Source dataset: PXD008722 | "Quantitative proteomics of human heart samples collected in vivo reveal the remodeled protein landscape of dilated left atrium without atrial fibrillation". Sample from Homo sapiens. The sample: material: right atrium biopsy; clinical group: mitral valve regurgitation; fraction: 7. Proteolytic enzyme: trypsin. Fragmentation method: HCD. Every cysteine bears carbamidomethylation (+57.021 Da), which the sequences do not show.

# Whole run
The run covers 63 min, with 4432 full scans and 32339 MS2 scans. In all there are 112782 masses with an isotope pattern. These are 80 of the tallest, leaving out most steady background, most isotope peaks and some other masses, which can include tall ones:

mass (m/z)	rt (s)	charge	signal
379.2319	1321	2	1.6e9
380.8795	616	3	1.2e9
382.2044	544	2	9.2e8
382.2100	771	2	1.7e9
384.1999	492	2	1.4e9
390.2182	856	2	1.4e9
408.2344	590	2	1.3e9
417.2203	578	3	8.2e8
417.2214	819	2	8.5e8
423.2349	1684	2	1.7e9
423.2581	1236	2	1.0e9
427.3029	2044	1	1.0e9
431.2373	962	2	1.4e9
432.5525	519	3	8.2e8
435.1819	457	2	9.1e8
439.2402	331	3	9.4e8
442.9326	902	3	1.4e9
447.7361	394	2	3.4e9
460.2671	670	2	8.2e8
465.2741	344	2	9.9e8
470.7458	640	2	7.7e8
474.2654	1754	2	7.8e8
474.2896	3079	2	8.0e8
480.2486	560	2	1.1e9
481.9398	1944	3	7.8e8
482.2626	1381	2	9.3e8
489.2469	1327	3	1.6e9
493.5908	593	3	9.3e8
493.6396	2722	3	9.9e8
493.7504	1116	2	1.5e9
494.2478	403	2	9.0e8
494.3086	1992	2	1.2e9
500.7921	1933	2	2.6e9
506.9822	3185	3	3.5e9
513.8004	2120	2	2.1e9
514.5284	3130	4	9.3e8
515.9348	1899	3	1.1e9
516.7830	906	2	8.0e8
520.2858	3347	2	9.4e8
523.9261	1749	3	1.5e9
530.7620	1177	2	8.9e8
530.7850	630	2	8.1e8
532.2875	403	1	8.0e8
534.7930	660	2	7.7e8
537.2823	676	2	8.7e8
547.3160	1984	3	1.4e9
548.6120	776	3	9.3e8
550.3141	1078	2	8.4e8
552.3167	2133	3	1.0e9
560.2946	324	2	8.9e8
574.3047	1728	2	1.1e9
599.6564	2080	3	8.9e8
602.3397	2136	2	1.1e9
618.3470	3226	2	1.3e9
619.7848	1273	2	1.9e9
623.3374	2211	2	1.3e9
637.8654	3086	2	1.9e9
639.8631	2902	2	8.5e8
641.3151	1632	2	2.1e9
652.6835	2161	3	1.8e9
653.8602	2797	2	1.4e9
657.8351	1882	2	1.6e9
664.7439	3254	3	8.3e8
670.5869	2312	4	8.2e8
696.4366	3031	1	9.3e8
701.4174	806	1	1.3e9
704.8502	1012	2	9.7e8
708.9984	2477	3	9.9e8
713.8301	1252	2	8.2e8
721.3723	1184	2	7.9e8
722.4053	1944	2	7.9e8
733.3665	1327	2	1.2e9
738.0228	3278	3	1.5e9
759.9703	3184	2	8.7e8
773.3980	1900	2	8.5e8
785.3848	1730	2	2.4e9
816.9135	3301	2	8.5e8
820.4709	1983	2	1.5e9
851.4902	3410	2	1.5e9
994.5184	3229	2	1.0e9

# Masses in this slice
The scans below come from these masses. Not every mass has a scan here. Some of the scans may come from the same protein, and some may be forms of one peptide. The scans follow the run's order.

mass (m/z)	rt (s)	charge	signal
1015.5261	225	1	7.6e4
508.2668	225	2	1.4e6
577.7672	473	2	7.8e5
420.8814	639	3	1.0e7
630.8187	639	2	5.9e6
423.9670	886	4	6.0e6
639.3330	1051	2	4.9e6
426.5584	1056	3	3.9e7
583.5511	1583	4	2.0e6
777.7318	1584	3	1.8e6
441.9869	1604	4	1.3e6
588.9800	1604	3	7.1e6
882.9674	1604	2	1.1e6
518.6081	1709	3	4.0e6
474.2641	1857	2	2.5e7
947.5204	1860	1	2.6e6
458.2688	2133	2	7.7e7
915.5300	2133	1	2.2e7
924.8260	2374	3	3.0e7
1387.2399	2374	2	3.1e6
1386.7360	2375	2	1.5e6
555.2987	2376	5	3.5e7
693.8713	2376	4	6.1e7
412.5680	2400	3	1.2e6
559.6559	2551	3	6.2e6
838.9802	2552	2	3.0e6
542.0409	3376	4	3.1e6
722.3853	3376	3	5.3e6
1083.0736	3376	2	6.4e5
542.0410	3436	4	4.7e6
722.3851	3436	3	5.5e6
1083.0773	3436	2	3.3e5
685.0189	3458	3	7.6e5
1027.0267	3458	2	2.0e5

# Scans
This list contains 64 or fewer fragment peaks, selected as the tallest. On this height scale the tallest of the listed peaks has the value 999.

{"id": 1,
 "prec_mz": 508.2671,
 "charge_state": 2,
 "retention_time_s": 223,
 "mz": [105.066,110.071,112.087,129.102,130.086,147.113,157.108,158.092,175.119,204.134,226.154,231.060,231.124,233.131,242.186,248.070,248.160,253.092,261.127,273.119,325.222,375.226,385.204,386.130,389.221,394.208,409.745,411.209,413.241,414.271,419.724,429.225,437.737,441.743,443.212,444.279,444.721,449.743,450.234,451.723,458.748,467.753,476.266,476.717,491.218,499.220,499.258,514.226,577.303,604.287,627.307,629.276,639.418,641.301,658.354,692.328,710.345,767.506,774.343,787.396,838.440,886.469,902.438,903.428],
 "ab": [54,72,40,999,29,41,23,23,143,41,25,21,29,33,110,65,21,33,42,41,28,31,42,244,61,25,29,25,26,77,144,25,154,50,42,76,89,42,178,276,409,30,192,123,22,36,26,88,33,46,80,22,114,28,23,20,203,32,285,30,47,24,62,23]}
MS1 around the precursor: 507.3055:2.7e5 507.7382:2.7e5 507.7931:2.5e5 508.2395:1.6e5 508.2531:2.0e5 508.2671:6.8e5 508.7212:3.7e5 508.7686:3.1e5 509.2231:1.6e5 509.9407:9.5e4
Proposed peptides:
- IKM[+15.9949]LKHDD (secure, 99%)
Assigned peaks:
ion	m/z
y6+	774.34
y7++	451.72
y3+	386.13
y6-CH4SO+	710.35
prec-CH4SO++	476.27
y7-CH4SO++	419.72
b2+	242.19
y4+	514.23
y5+	627.31
Imm-H	110.07
y7+	902.44
b3+	389.22
b7++	441.74
y7-CH4SO+	838.44
y7-NH3++	443.21
b6-H2O++	375.23
b3-CH4SO+	325.22
prec-H2O++	499.26
y2-H2O+	231.06

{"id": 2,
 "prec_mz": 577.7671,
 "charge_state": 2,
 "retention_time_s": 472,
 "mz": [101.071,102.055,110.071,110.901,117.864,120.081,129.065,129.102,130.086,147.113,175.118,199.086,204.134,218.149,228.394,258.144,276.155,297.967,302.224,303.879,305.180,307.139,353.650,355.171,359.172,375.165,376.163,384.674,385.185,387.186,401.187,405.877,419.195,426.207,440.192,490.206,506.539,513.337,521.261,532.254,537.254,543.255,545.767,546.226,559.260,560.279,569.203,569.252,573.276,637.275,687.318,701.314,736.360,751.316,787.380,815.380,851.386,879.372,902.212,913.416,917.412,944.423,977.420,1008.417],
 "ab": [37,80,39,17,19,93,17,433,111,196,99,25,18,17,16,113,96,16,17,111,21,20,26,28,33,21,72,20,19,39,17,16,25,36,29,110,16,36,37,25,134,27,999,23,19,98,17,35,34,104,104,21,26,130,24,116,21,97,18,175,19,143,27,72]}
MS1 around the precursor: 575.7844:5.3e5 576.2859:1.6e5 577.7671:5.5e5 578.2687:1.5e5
Proposed peptides:
- RM[+15.9949]DAFNQEK (secure, 99%)
Assigned peaks:
ion	m/z
prec-CH4SO++	545.77
y1-H2O+	129.10
y1+	147.11
b8-CH4SO+	944.42
b6+	751.32
b7-CH4SO+	815.38
y2-H2O+	258.14
y1-NH3+	130.09
b4+	490.21
b5+	637.28
b6-CH4SO+	687.32
b7+	879.37
y2+	276.16
Imm-F	120.08
Imm-E	102.06
b8+	1008.42
b6++	376.16
y3-NH3+	387.19
Imm-Q	101.07
b4-CH4SO+	426.21
prec-NH3++	569.25
b5-CH4SO+	573.28
b7++	440.19
b3-CH4SO+	355.17
y6+	736.36
y7+	851.39

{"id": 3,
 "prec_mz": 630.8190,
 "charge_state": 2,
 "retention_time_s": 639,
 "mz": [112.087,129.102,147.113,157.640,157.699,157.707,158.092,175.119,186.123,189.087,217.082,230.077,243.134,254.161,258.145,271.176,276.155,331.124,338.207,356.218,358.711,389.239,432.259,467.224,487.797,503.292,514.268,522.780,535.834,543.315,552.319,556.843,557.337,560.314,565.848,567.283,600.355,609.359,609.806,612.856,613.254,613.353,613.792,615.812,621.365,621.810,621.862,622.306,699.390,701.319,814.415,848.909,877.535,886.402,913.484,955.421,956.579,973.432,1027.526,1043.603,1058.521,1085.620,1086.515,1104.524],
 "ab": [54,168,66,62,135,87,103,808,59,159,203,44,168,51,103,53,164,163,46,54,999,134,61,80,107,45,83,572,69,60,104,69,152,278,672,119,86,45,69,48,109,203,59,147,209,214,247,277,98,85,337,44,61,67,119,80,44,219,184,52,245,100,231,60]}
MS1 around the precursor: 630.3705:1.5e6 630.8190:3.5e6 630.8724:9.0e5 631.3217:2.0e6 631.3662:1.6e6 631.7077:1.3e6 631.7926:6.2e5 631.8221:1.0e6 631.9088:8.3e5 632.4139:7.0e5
Proposed peptides:
- SENVDRGAGSIR (secure, 99%)
Assigned peaks:
ion	m/z
y7++	358.71
y1+	175.12
y10++	522.78
y8-NH3+	814.42
y6+	560.31
prec-NH3++	622.31
a11+	1058.52
b11+	1086.52
b10+	973.43
prec-H2O++	621.81
b2+	217.08
y10-NH3+	1027.53
b3+	331.12
a2+	189.09
y9-NH3+	913.48
y1-NH3+	158.09
GSI internal	258.15
y7-NH3+	699.39
b6+	701.32
y10-NH3++	514.27
b10-H2O+	955.42
b9+	886.40
y4+	432.26
Imm-R-NH3	112.09
y2-NH3+	271.18
y5+	503.29

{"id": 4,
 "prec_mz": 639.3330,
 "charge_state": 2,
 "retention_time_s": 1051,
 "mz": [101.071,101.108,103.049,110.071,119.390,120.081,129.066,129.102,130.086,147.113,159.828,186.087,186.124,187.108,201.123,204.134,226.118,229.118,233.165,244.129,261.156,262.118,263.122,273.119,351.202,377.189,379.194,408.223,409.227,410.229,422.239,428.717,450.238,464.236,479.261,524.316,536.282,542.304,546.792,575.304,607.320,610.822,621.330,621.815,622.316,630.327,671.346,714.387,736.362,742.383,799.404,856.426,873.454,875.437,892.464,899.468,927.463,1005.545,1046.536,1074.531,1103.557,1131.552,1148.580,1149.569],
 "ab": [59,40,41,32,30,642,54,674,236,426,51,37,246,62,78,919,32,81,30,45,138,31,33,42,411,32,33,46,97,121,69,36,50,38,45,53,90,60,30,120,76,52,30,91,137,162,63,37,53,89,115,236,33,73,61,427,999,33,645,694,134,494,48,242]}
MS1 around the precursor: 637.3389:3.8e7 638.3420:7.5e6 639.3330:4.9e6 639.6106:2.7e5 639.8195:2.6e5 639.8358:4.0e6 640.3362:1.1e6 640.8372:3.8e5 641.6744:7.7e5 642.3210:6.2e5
Proposed peptides:
- GAGSIREAGGAFGK (secure, 99%)
Assigned peaks:
ion	m/z
b11+	927.46
y2+	204.13
b12+	1074.53
y1-H2O+	129.10
a12+	1046.54
Imm-F	120.08
b13+	1131.55
a11+	899.47
y1+	147.11
y3+	351.20
y2-H2O+	186.12
b10+	856.43
y1-NH3+	130.09
prec-H2O++	630.33
a13+	1103.56
y12++	575.30
b9+	799.40
y6+	536.28
b8+	742.38
SI internal	201.12
y7+	607.32
y9-NH3+	875.44
y4+	422.24
b7+	671.35
y2-NH3+	187.11
y9+	892.46
b6+	542.30
a2+	101.07
b2+	129.07
y8+	736.36
y13++	610.82
y5+	479.26
b4+	273.12
Imm-K	101.11
b11++	464.24
b3+	186.09
a8+	714.39
b10++	428.72
y10+	1005.55
y11++	546.79

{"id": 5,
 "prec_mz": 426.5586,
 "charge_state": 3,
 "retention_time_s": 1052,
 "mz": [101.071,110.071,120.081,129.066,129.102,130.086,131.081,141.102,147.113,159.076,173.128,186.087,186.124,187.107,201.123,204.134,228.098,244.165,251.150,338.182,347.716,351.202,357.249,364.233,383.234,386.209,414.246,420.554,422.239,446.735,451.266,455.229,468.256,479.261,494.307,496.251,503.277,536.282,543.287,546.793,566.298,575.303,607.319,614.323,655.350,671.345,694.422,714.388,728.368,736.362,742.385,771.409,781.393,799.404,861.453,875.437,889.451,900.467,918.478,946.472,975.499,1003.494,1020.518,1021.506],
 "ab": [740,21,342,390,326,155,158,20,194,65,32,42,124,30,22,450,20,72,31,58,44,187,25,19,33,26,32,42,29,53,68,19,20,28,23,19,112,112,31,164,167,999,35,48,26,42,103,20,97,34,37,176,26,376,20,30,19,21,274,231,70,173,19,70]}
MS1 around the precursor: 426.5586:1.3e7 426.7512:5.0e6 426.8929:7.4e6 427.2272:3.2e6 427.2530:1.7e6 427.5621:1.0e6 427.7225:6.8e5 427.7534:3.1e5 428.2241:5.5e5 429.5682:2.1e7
Same neutral mass as scan 4, at another charge and at about the same time. Shared peaks include scan 4's y3+, y4+, y5+, y6+, y7+, y8+, y11++ and y12++.
Proposed peptides:
- GAGSIREAGGAFGK (secure, 99%)
Assigned peaks:
ion	m/z
y12++	575.30
a2+	101.07
y2+	204.13
b2+	129.07
b9+	799.40
Imm-F	120.08
y1-H2O+	129.10
y1+	147.11
y3+	351.20
a9+	771.41
y12-H2O++	566.30
y11++	546.79
y1-NH3+	130.09
y2-H2O+	186.12
y10++	503.28
y6+	536.28
y9++	446.74
prec-H2O+++	420.55
b7+	671.35
b3+	186.09
b8+	742.39
y7+	607.32
y8+	736.36
SI-CO internal	173.13
GSIR internal	414.25
y9-NH3+	875.44
y2-NH3+	187.11
y4+	422.24
y5+	479.26
b9-H2O+	781.39
SI internal	201.12
a8+	714.39
b11-H2O++	455.23

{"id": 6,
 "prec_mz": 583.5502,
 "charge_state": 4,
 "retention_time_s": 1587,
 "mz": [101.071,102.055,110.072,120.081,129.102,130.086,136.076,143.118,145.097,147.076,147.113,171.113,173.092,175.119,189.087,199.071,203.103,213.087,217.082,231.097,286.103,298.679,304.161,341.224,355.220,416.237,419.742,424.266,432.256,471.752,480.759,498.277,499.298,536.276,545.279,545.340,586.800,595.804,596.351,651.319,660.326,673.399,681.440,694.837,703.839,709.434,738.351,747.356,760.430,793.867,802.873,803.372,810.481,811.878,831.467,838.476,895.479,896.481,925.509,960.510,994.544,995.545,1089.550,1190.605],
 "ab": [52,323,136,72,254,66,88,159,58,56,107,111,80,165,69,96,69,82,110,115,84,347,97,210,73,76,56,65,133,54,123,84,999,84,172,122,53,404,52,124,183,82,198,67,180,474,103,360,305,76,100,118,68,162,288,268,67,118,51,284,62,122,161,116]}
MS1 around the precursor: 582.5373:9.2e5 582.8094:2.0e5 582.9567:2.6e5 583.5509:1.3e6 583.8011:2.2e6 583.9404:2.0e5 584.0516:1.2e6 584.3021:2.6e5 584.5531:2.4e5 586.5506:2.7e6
Proposed peptides:
- LRTAGPLESSETEEASQLKER (secure, 99%)
Assigned peaks:
ion	m/z
b5+	499.30
b7+	709.43
y10++	595.80
y13++	747.36
b6++	298.68
Imm-E	102.06
y6+	760.43
y7+	831.47
y8+	960.51
b8+	838.48
a7+	681.44
y11++	660.33
y12++	703.84
y9++	545.28
y1+	175.12
y14++	811.88
y9+	1089.55
y3+	432.26
y11-H2O++	651.32
y8++	480.76
y4+	545.34
y14-NH3++	803.37
y10+	1190.61
ET internal	231.10
ES internal	217.08
y13-H2O++	738.35
y14-H2O++	802.87
y2+	304.16
ES-H2O internal	199.07
y9-H2O++	536.28
y5+	673.40
ET-H2O internal	213.09
TA internal	173.09
y7++	416.24
b7++	355.22
ET-CO internal	203.10
ES-CO internal	189.09
a8+	810.48
y12-H2O++	694.84
b4-H2O+	424.27
TA-CO internal	145.10
b8++	419.74
y8-H2O++	471.75
y10-H2O++	586.80
b6+	596.35
Imm-Q	101.07
b9+	925.51

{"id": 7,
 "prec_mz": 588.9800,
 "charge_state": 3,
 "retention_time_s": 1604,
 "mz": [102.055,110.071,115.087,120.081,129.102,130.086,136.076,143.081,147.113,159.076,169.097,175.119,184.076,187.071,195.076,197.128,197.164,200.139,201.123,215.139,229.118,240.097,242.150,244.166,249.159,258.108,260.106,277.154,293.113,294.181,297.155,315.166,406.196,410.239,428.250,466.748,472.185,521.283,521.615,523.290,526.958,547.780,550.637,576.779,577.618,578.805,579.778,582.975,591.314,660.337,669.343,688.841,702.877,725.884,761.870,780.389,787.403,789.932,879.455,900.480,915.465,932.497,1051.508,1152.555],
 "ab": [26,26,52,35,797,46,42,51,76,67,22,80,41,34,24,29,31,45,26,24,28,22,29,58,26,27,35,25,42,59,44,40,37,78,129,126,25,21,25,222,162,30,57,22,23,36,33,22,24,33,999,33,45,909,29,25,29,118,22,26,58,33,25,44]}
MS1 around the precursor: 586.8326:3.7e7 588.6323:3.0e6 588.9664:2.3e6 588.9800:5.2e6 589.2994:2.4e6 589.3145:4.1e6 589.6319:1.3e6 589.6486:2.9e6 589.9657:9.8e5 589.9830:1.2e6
Proposed peptides:
- DAKLYEIGAGTSEVRR (probable, 90%)
Assigned peaks:
ion	m/z
y12++	669.34
y13++	725.88
y10++	523.29
y14+++	526.96
b4+	428.25
y9++	466.75
y14++	789.93
y1+	175.12
b4-H2O+	410.24
a2+	159.08
y9-NH3+	915.47
y15+++	550.64
AK internal	200.14
b3-H2O+	297.16
Imm-Y	136.08
YE internal	293.11
b3+	315.17
LYE internal	406.20
y11-H2O++	578.81
b2+	187.07
y12-H2O++	660.34
y9+	932.50
y7-NH3+	787.40
IGA internal	242.15
EV internal	229.12
EV-CO internal	201.12
LY-CO internal	249.16
Imm-E	102.06
LY internal	277.15
b5+	591.31
prec-H2O+++	582.98

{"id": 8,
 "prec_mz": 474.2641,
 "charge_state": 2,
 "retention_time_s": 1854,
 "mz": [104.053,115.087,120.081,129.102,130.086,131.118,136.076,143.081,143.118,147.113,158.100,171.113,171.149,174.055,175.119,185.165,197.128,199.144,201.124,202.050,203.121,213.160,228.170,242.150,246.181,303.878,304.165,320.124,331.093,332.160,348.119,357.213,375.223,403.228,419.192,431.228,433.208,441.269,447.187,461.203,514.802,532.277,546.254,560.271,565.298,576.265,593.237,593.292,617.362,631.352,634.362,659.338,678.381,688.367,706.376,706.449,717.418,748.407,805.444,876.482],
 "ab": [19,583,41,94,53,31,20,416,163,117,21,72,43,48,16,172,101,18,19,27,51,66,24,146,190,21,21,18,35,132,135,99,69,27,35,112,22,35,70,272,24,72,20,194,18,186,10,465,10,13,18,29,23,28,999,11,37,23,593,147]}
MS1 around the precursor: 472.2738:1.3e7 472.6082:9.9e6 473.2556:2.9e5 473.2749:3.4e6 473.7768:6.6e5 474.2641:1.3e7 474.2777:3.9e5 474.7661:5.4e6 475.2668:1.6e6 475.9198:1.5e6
Proposed peptides:
- AAVLW[+31.9898]EVK (probable, 90%)
Assigned peaks:
ion	m/z
y5+	706.38
y6+	805.44
a2+	115.09
y4+	593.29
b2+	143.08
LW[+31.9898]E internal	461.20
VLW[+31.9898]E internal	560.27
y2+	246.18
y4-NH3+	576.27
VL-CO internal	185.17
AV-CO internal	143.12
y7+	876.48
b3+	242.15
W[+31.9898]E internal	348.12
LW[+31.9898] internal	332.16
y1+	147.11
VLW[+31.9898] internal	431.23
y3-H2O+	357.21
y1-H2O+	129.10
AV internal	171.11
W[+31.9898]EV internal	447.19
y3+	375.22
VL internal	213.16
y1-NH3+	130.09
y5-H2O+	688.37
y6++	403.23
y2-H2O+	228.17
LW[+31.9898]-CO internal	304.17
W[+31.9898]E-CO internal	320.12

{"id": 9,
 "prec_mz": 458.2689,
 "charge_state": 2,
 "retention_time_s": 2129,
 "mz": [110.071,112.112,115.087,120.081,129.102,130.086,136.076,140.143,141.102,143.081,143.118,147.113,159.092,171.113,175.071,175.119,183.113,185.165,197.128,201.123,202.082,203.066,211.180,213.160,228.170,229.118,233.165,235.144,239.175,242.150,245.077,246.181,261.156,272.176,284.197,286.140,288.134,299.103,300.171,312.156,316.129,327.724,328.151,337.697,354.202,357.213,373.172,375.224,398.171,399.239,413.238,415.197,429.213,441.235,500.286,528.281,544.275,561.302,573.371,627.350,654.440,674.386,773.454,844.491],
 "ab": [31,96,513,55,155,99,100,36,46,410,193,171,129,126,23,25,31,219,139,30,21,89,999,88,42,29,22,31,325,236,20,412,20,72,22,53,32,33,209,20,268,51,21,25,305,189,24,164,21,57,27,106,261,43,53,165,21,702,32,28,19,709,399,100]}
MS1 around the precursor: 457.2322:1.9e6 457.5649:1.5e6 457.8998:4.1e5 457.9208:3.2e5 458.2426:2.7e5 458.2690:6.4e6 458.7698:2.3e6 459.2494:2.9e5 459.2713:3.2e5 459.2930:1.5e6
Relative to scan 8, this peptide measures about 31.99 Da lighter. Shared peaks include that scan's b2+, b3+, y1+, y2+ and y3+. Moved by the same mass: that scan's y4+ to 561.30, y5+ to 674.39, y6+ to 773.45, y7+ to 844.49.
Proposed peptides:
- AAVLWEVK (secure, 99%)
Assigned peaks:
ion	m/z
y5+	674.39
y4+	561.30
a2+	115.09
y2+	246.18
b2+	143.08
y6+	773.45
WE internal	316.13
LWE internal	429.21
b3+	242.15
VL-CO internal	185.17
LW internal	300.17
AV-CO internal	143.12
y3-H2O+	357.21
y1+	147.11
VLWE internal	528.28
y3+	375.22
y1-H2O+	129.10
Imm-W	159.09
AV internal	171.11
WEV internal	415.20
y7+	844.49
y1-NH3+	130.09
VL internal	213.16
LW-CO internal	272.18
VLW internal	399.24
y2-H2O+	228.17
WE-CO internal	288.13
EV-CO internal	201.12
EV internal	229.12
y5++	337.70
AVL internal	284.20
y4-NH3+	544.28

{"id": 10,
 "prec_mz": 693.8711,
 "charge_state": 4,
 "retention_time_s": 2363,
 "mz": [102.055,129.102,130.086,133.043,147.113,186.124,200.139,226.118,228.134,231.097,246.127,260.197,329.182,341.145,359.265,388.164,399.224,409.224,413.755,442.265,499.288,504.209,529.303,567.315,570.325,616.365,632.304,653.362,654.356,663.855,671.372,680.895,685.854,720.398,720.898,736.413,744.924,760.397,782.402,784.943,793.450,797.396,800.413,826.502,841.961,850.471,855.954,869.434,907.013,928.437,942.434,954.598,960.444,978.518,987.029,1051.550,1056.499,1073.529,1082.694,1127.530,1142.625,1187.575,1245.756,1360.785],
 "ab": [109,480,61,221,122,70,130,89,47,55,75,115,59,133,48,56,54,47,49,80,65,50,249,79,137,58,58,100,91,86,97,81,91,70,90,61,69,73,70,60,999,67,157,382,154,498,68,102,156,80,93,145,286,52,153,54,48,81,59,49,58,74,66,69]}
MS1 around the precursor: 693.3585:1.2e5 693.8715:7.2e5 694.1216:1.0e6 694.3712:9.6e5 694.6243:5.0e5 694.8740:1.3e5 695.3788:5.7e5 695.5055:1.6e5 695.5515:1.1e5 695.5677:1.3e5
Proposed peptides:
- AKELGATECINPQDYKKPIQEVLK (secure, 99%)
Assigned peaks:
ion	m/z
y13++	793.45
y14++	850.47
y1-H2O+	129.10
y7+	826.50
b9+	960.44
y13+++	529.30
Imm-C(cam)	133.04
b8+	800.41
y15++	907.01
y14-NH3++	841.96
y16++	987.03
y8+	954.60
b6+	570.33
PQD internal	341.15
b2+	200.14
y1+	147.11
y2+	260.20
Imm-E	102.06
b7-H2O+	653.36
b7+	671.37
b9-H2O+	942.43
PQ internal	226.12
b10+	1073.53
y11++	680.90
b4+	442.27
y14+++	567.32
b11+	1187.58
PQDYKK internal	760.40
b8-H2O+	782.40
y12++	744.92
y11+	1360.79
y10+	1245.76
b5+	499.29
y12-NH3++	736.41
y1-NH3+	130.09
y13-NH3++	784.94
b3+	329.18
y9+	1082.69
y5+	616.37
PQDYK internal	632.30
CIN internal	388.16
TE internal	231.10
y17++	1051.55
y16-NH3++	978.52
TECI internal	504.21
y7++	413.76
b10-NH3+	1056.50
y3+	359.27
IN internal	228.13

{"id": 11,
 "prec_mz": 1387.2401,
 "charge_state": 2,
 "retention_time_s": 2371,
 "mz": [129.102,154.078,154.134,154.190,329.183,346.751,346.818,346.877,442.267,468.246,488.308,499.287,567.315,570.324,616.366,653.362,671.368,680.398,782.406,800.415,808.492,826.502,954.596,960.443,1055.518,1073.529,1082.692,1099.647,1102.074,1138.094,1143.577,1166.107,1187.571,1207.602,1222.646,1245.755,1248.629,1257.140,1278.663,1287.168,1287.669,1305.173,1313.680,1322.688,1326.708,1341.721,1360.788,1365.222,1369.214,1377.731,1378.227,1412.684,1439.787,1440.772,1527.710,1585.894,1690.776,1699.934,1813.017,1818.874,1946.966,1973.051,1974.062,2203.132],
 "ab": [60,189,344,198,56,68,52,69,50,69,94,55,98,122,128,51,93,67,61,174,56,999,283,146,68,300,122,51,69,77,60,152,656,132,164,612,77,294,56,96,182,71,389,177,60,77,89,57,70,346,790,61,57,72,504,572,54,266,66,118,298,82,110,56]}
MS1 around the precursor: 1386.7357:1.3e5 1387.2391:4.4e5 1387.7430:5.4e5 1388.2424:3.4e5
Proposed peptides:
- AKELGATECINPQDYKKPIQEVLK via the M+1 peak (secure, 99%)
Assigned peaks:
ion	m/z
y7+	826.50
prec-NH3++	1378.23
b11+	1187.57
y10+	1245.76
y13+	1585.89
b14+	1527.71
b23++	1313.68
prec-H2O++	1377.73
b10+	1073.53
b17+	1946.97
b22++	1257.14
y8+	954.60
y14+	1699.93
y22++ M+1	1287.67
b8+	800.42
y21++	1222.65
y20++	1166.11
b9+	960.44
b21++	1207.60
y5+	616.37
b6+	570.32
y9+	1082.69
b16+	1818.87
y16+ M+1	1974.06
PIQEV internal	567.32
y22++	1287.17
y4+	488.31
b7+	671.37
y11+	1360.79
y16+	1973.05
b22-NH3++	1248.63
b23-NH3++	1305.17
y18++	1102.07
PIQE internal	468.25
b10-H2O+	1055.52
PIQEVL internal	680.40
y15+	1813.02
b8-H2O+	782.41
b13+	1412.68
y1-H2O+	129.10
b3+	329.18
y18+	2203.13
y22-NH3++	1278.66
y7-H2O+	808.49
b5+	499.29
b15+	1690.78
b7-H2O+	653.36
b4+	442.27

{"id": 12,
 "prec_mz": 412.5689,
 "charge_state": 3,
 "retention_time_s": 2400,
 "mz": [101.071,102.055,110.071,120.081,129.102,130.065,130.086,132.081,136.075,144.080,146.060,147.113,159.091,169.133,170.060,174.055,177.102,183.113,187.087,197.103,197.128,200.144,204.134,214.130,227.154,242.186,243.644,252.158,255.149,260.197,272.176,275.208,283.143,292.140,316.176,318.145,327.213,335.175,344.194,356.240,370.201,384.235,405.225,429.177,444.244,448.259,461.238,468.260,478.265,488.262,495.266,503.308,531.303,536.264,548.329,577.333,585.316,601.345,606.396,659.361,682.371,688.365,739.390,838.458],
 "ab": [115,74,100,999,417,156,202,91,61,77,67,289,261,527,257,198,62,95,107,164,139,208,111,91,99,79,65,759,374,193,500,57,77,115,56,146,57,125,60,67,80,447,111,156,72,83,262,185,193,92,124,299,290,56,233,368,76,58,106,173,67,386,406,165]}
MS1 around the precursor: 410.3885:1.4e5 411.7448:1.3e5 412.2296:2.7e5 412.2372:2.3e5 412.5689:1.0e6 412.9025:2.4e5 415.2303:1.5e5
Proposed peptides:
- GRLGFQVW[+31.9898]LK (probable, 90%)
Assigned peaks:
ion	m/z
Imm-F	120.08
b4+	384.24
y1-H2O+	129.10
y5-NH3+	688.37
y4+	577.33
a5+	503.31
b5+	531.30
y1+	147.11
y3-NH3+	461.24
Imm-W	159.09
y1-NH3+	130.09
y2+	260.20
y3+	478.27
b6+	659.36
b2-NH3+	197.10
Imm-Q	101.07
b2+	214.13
y2-H2O+	242.19
a4+	356.24
b3+	327.21

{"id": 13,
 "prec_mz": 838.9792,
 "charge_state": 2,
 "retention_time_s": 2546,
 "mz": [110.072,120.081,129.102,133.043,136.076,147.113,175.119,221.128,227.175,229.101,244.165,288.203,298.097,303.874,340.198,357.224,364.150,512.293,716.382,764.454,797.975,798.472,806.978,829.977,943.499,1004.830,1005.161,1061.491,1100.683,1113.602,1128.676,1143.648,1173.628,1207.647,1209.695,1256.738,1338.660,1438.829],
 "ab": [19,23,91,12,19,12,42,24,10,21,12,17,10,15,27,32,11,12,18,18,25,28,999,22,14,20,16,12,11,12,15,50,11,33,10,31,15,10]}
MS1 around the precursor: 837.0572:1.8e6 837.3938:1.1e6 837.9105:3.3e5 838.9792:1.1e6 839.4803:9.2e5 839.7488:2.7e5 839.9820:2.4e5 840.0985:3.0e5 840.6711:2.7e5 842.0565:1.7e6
Proposed peptides:
- ISRLPAYLTIQM[+15.9949]VR (probable, 90%)
Assigned peaks:
ion	m/z
prec-CH4SO++	806.98
y10-CH4SO+	1143.65
y1+	175.12
y10+	1207.65
b3+	357.22
b11+	1256.74
b3-NH3+	340.20
prec-H2O++	829.98
Imm-Y	136.08
b10+	1128.68
a10+	1100.68

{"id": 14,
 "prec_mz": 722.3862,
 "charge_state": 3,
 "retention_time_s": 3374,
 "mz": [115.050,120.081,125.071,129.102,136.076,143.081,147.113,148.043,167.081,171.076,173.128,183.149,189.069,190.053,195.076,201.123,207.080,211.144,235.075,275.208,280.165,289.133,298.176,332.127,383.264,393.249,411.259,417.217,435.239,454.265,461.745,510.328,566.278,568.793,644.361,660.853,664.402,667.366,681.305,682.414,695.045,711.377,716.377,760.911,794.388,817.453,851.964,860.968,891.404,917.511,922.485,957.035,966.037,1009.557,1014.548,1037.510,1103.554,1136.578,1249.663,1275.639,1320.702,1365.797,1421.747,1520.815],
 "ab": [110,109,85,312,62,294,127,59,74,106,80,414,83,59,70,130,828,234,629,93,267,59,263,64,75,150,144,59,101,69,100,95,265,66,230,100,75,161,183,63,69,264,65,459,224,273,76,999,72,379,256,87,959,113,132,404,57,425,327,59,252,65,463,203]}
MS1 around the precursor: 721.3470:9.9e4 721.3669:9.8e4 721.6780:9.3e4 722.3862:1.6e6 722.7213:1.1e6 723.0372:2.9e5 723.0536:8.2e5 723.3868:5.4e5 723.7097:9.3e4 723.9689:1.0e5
Proposed peptides:
- M[+15.9949]SPLSIVTALVDKIDMCKK (secure, 99%)
Assigned peaks:
ion	m/z
y15++	860.97
y17++	966.04
a2+	207.08
b2+	235.08
y12+	1421.75
y13++	760.91
y9+	1136.58
PL-CO internal	183.15
y8+	1037.51
y16++	917.51
y10+	1249.66
y1-H2O+	129.10
y14++	817.45
SPL-H2O internal	280.17
y4+	566.28
y12++	711.38
SPL internal	298.18
y7+	922.49
y11+	1320.70
PL internal	211.14
y17+++	644.36
y6+	794.39
y13+	1520.82
y5+	681.31
PLSI internal	411.26
LS internal	201.12
y1+	147.11
y18++	1009.56
b2-CH4SO+	171.08
y3+	435.24
y11++	660.85
y7++	461.75
PLSIV internal	510.33
y2+	275.21
y17-H2O++	957.04
LS-CO internal	173.13
y15-H2O++	851.96
y9++	568.79
prec-H2O+++	716.38
b3+	332.13
CK internal	289.13

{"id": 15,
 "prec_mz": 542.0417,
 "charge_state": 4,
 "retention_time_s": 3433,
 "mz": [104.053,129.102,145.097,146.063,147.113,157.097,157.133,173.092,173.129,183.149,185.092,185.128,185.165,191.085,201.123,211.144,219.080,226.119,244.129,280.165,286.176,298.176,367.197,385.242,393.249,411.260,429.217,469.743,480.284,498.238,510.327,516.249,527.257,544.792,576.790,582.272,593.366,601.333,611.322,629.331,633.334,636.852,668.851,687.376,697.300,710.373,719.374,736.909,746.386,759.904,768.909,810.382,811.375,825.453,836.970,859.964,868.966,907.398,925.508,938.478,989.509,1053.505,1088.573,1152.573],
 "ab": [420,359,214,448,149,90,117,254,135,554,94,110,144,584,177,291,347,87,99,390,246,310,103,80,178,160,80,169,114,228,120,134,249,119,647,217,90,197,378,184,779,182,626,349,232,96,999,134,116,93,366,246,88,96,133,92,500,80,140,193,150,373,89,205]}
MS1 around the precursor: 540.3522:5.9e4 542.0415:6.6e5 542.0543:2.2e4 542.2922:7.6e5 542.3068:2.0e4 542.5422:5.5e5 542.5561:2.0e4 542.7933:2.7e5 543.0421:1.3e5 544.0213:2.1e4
Proposed peptides:
- MSPLSIVTALVDKIDM[+15.9949]CKK (secure, 99%)
Assigned peaks:
ion	m/z
y12++	719.37
y10++	633.33
y9++	576.79
y11++	668.85
a2+	191.09
PL-CO internal	183.15
y15++	868.97
Imm-M	104.05
SPL-H2O internal	280.17
b6-H2O+	611.32
y8+	1053.51
y13++	768.91
y1-H2O+	129.10
y12-CH4SO++	687.38
b2+	219.08
SPL internal	298.18
PL internal	211.14
TA internal	173.09
y8++	527.26
TAL internal	286.18
y6+	810.38
y5+	697.30
b5-H2O+	498.24
y4+	582.27
TA-CO internal	145.10
y9+	1152.57
a6+	601.33
y7+	938.48
b6+	629.33
y11-CH4SO++	636.85
LS internal	201.12
y7++	469.74
PLSI internal	411.26
y8-CH4SO+	989.51
y1+	147.11
y16++	925.51
LS-CO internal	173.13
y13-CH4SO++	736.91
b5+	516.25
y15-CH4SO++	836.97
PLSIV internal	510.33
y9-CH4SO++	544.79
AL-CO internal	157.13
y6-CH4SO+	746.39
AL internal	185.13
DK internal	244.13
y14++	825.45
y12-H2O++	710.37
SP internal	185.09
y13-H2O++	759.90
y15-H2O++	859.96
SP-CO internal	157.10
y9-CH4SO+	1088.57
b4+	429.22
IVTA internal	385.24

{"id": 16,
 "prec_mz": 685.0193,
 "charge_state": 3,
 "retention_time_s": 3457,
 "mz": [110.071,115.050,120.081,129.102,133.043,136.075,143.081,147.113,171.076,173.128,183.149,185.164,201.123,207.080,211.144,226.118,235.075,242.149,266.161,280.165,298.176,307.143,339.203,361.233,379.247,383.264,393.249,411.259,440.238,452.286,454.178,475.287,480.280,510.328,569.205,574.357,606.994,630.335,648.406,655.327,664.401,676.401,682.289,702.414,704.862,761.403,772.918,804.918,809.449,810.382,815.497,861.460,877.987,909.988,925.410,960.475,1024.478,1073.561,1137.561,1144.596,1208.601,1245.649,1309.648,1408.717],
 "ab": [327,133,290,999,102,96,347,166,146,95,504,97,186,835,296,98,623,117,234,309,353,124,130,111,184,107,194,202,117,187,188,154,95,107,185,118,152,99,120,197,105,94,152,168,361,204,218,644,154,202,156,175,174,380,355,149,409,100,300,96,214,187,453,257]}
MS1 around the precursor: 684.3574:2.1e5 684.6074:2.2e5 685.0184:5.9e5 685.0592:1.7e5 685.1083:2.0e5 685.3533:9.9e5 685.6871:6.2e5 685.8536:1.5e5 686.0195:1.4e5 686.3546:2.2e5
Compared with scan 14, this peptide measures about 112.10 Da lighter. The peaks in common include scan 14's b2+ and y1+. Shifted by that mass: scan 14's y4+ to 454.18 (y3+ here), y5+ to 569.21 (y4+ here), y6+ to 682.29 (y5+ here), y7+ to 810.38 (y6+ here), y8+ to 925.41 (y7+ here).
Proposed peptides:
- M[+15.9949]SPLSIVTALVDKIDM[+15.9949]CK (secure, 99%)
Assigned peaks:
ion	m/z
y1-H2O+	129.10
a2+	207.08
y14++	804.92
b2+	235.08
PL-CO internal	183.15
y11+	1309.65
y8+	1024.48
y16++	909.99
y12++	704.86
y7+	925.41
SPL internal	298.18
SPL-H2O internal	280.17
y9+	1137.56
PL internal	211.14
y12+	1408.72
y14-CH4SO++	772.92
y10+	1208.60
y13++	761.40
PLSI internal	411.26
y6+	810.38
y11++	655.33
y3+	454.18
y11-CH4SO+	1245.65
LS internal	201.12
y4+	569.21
y15++	861.46
y16-CH4SO++	877.99
y1+	147.11
y5+	682.29
y16+++	606.99
y8-CH4SO+	960.48
b2-CH4SO+	171.08
y2+	307.14
PLSIV internal	510.33
Imm-C(cam)	133.04
y9-CH4SO+	1073.56
y10-CH4SO+	1144.60
LS-CO internal	173.13

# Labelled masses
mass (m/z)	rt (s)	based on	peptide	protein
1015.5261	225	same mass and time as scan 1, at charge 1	IKM[+15.9949]LKHDD	ATP5IF1
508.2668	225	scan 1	IKM[+15.9949]LKHDD	ATP5IF1
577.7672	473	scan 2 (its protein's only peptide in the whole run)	RM[+15.9949]DAFNQEK	BIN3 (rests on one peptide)
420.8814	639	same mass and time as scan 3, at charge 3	SENVDRGAGSIR	ATP5IF1
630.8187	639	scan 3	SENVDRGAGSIR	ATP5IF1
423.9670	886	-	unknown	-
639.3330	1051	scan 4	GAGSIREAGGAFGK	ATP5IF1
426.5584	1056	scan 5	GAGSIREAGGAFGK	ATP5IF1
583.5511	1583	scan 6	LRTAGPLESSETEEASQLKER	RRBP1
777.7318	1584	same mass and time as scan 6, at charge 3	LRTAGPLESSETEEASQLKER	RRBP1
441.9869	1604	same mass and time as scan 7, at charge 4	DAKLYEIGAGTSEVRR	IVD
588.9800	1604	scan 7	DAKLYEIGAGTSEVRR	IVD
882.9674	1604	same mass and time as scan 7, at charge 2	DAKLYEIGAGTSEVRR	IVD
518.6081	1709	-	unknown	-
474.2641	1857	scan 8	AAVLW[+31.9898]EVK	ADH1B
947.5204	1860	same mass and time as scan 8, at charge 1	AAVLW[+31.9898]EVK	ADH1B
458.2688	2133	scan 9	AAVLWEVK	ADH1B
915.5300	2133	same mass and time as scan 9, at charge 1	AAVLWEVK	ADH1B
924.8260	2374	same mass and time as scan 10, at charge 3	AKELGATECINPQDYKKPIQEVLK	ADH1B (or a close relative)
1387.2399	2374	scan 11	AKELGATECINPQDYKKPIQEVLK via the M+1 peak	ADH1B (or a close relative)
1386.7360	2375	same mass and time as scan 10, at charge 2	AKELGATECINPQDYKKPIQEVLK	ADH1B (or a close relative)
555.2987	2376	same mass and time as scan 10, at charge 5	AKELGATECINPQDYKKPIQEVLK	ADH1B (or a close relative)
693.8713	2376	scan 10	AKELGATECINPQDYKKPIQEVLK	ADH1B (or a close relative)
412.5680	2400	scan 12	GRLGFQVW[+31.9898]LK	TAGLN
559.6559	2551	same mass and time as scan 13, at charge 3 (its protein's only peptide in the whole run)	ISRLPAYLTIQM[+15.9949]VR	USP14 (rests on one peptide)
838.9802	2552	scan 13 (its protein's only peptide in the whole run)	ISRLPAYLTIQM[+15.9949]VR	USP14 (rests on one peptide)
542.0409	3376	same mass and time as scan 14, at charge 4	M[+15.9949]SPLSIVTALVDKIDMCKK	ACOT9
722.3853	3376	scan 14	M[+15.9949]SPLSIVTALVDKIDMCKK	ACOT9
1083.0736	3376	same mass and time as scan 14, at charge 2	M[+15.9949]SPLSIVTALVDKIDMCKK	ACOT9
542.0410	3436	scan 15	MSPLSIVTALVDKIDM[+15.9949]CKK	ACOT9
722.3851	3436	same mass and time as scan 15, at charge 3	MSPLSIVTALVDKIDM[+15.9949]CKK	ACOT9
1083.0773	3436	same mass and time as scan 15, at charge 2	MSPLSIVTALVDKIDM[+15.9949]CKK	ACOT9
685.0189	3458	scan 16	M[+15.9949]SPLSIVTALVDKIDM[+15.9949]CK	ACOT9
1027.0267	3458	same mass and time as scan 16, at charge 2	M[+15.9949]SPLSIVTALVDKIDM[+15.9949]CK	ACOT9

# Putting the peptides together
- Scans 1, 3, 4 and 5: 3 peptides of ATPase inhibitor, mitochondrial (ATP5IF1, Q9UII2). These scans cover residues 30-49 and 99-106 of its 106 residues.
- Scans 8, 9, 10 and 11: 2 peptides of All-trans-retinol dehydrogenase [NAD(+)] ADH1B (ADH1B, P00325). These scans cover residues 12-19 and 233-256 of its 375 residues. 1 of the peptides could also come from a close relative.
- Scans 14, 15 and 16: 2 peptides of Acyl-coenzyme A thioesterase 9, mitochondrial (ACOT9, Q9Y305). These scans cover residues 139-157 of its 439 residues.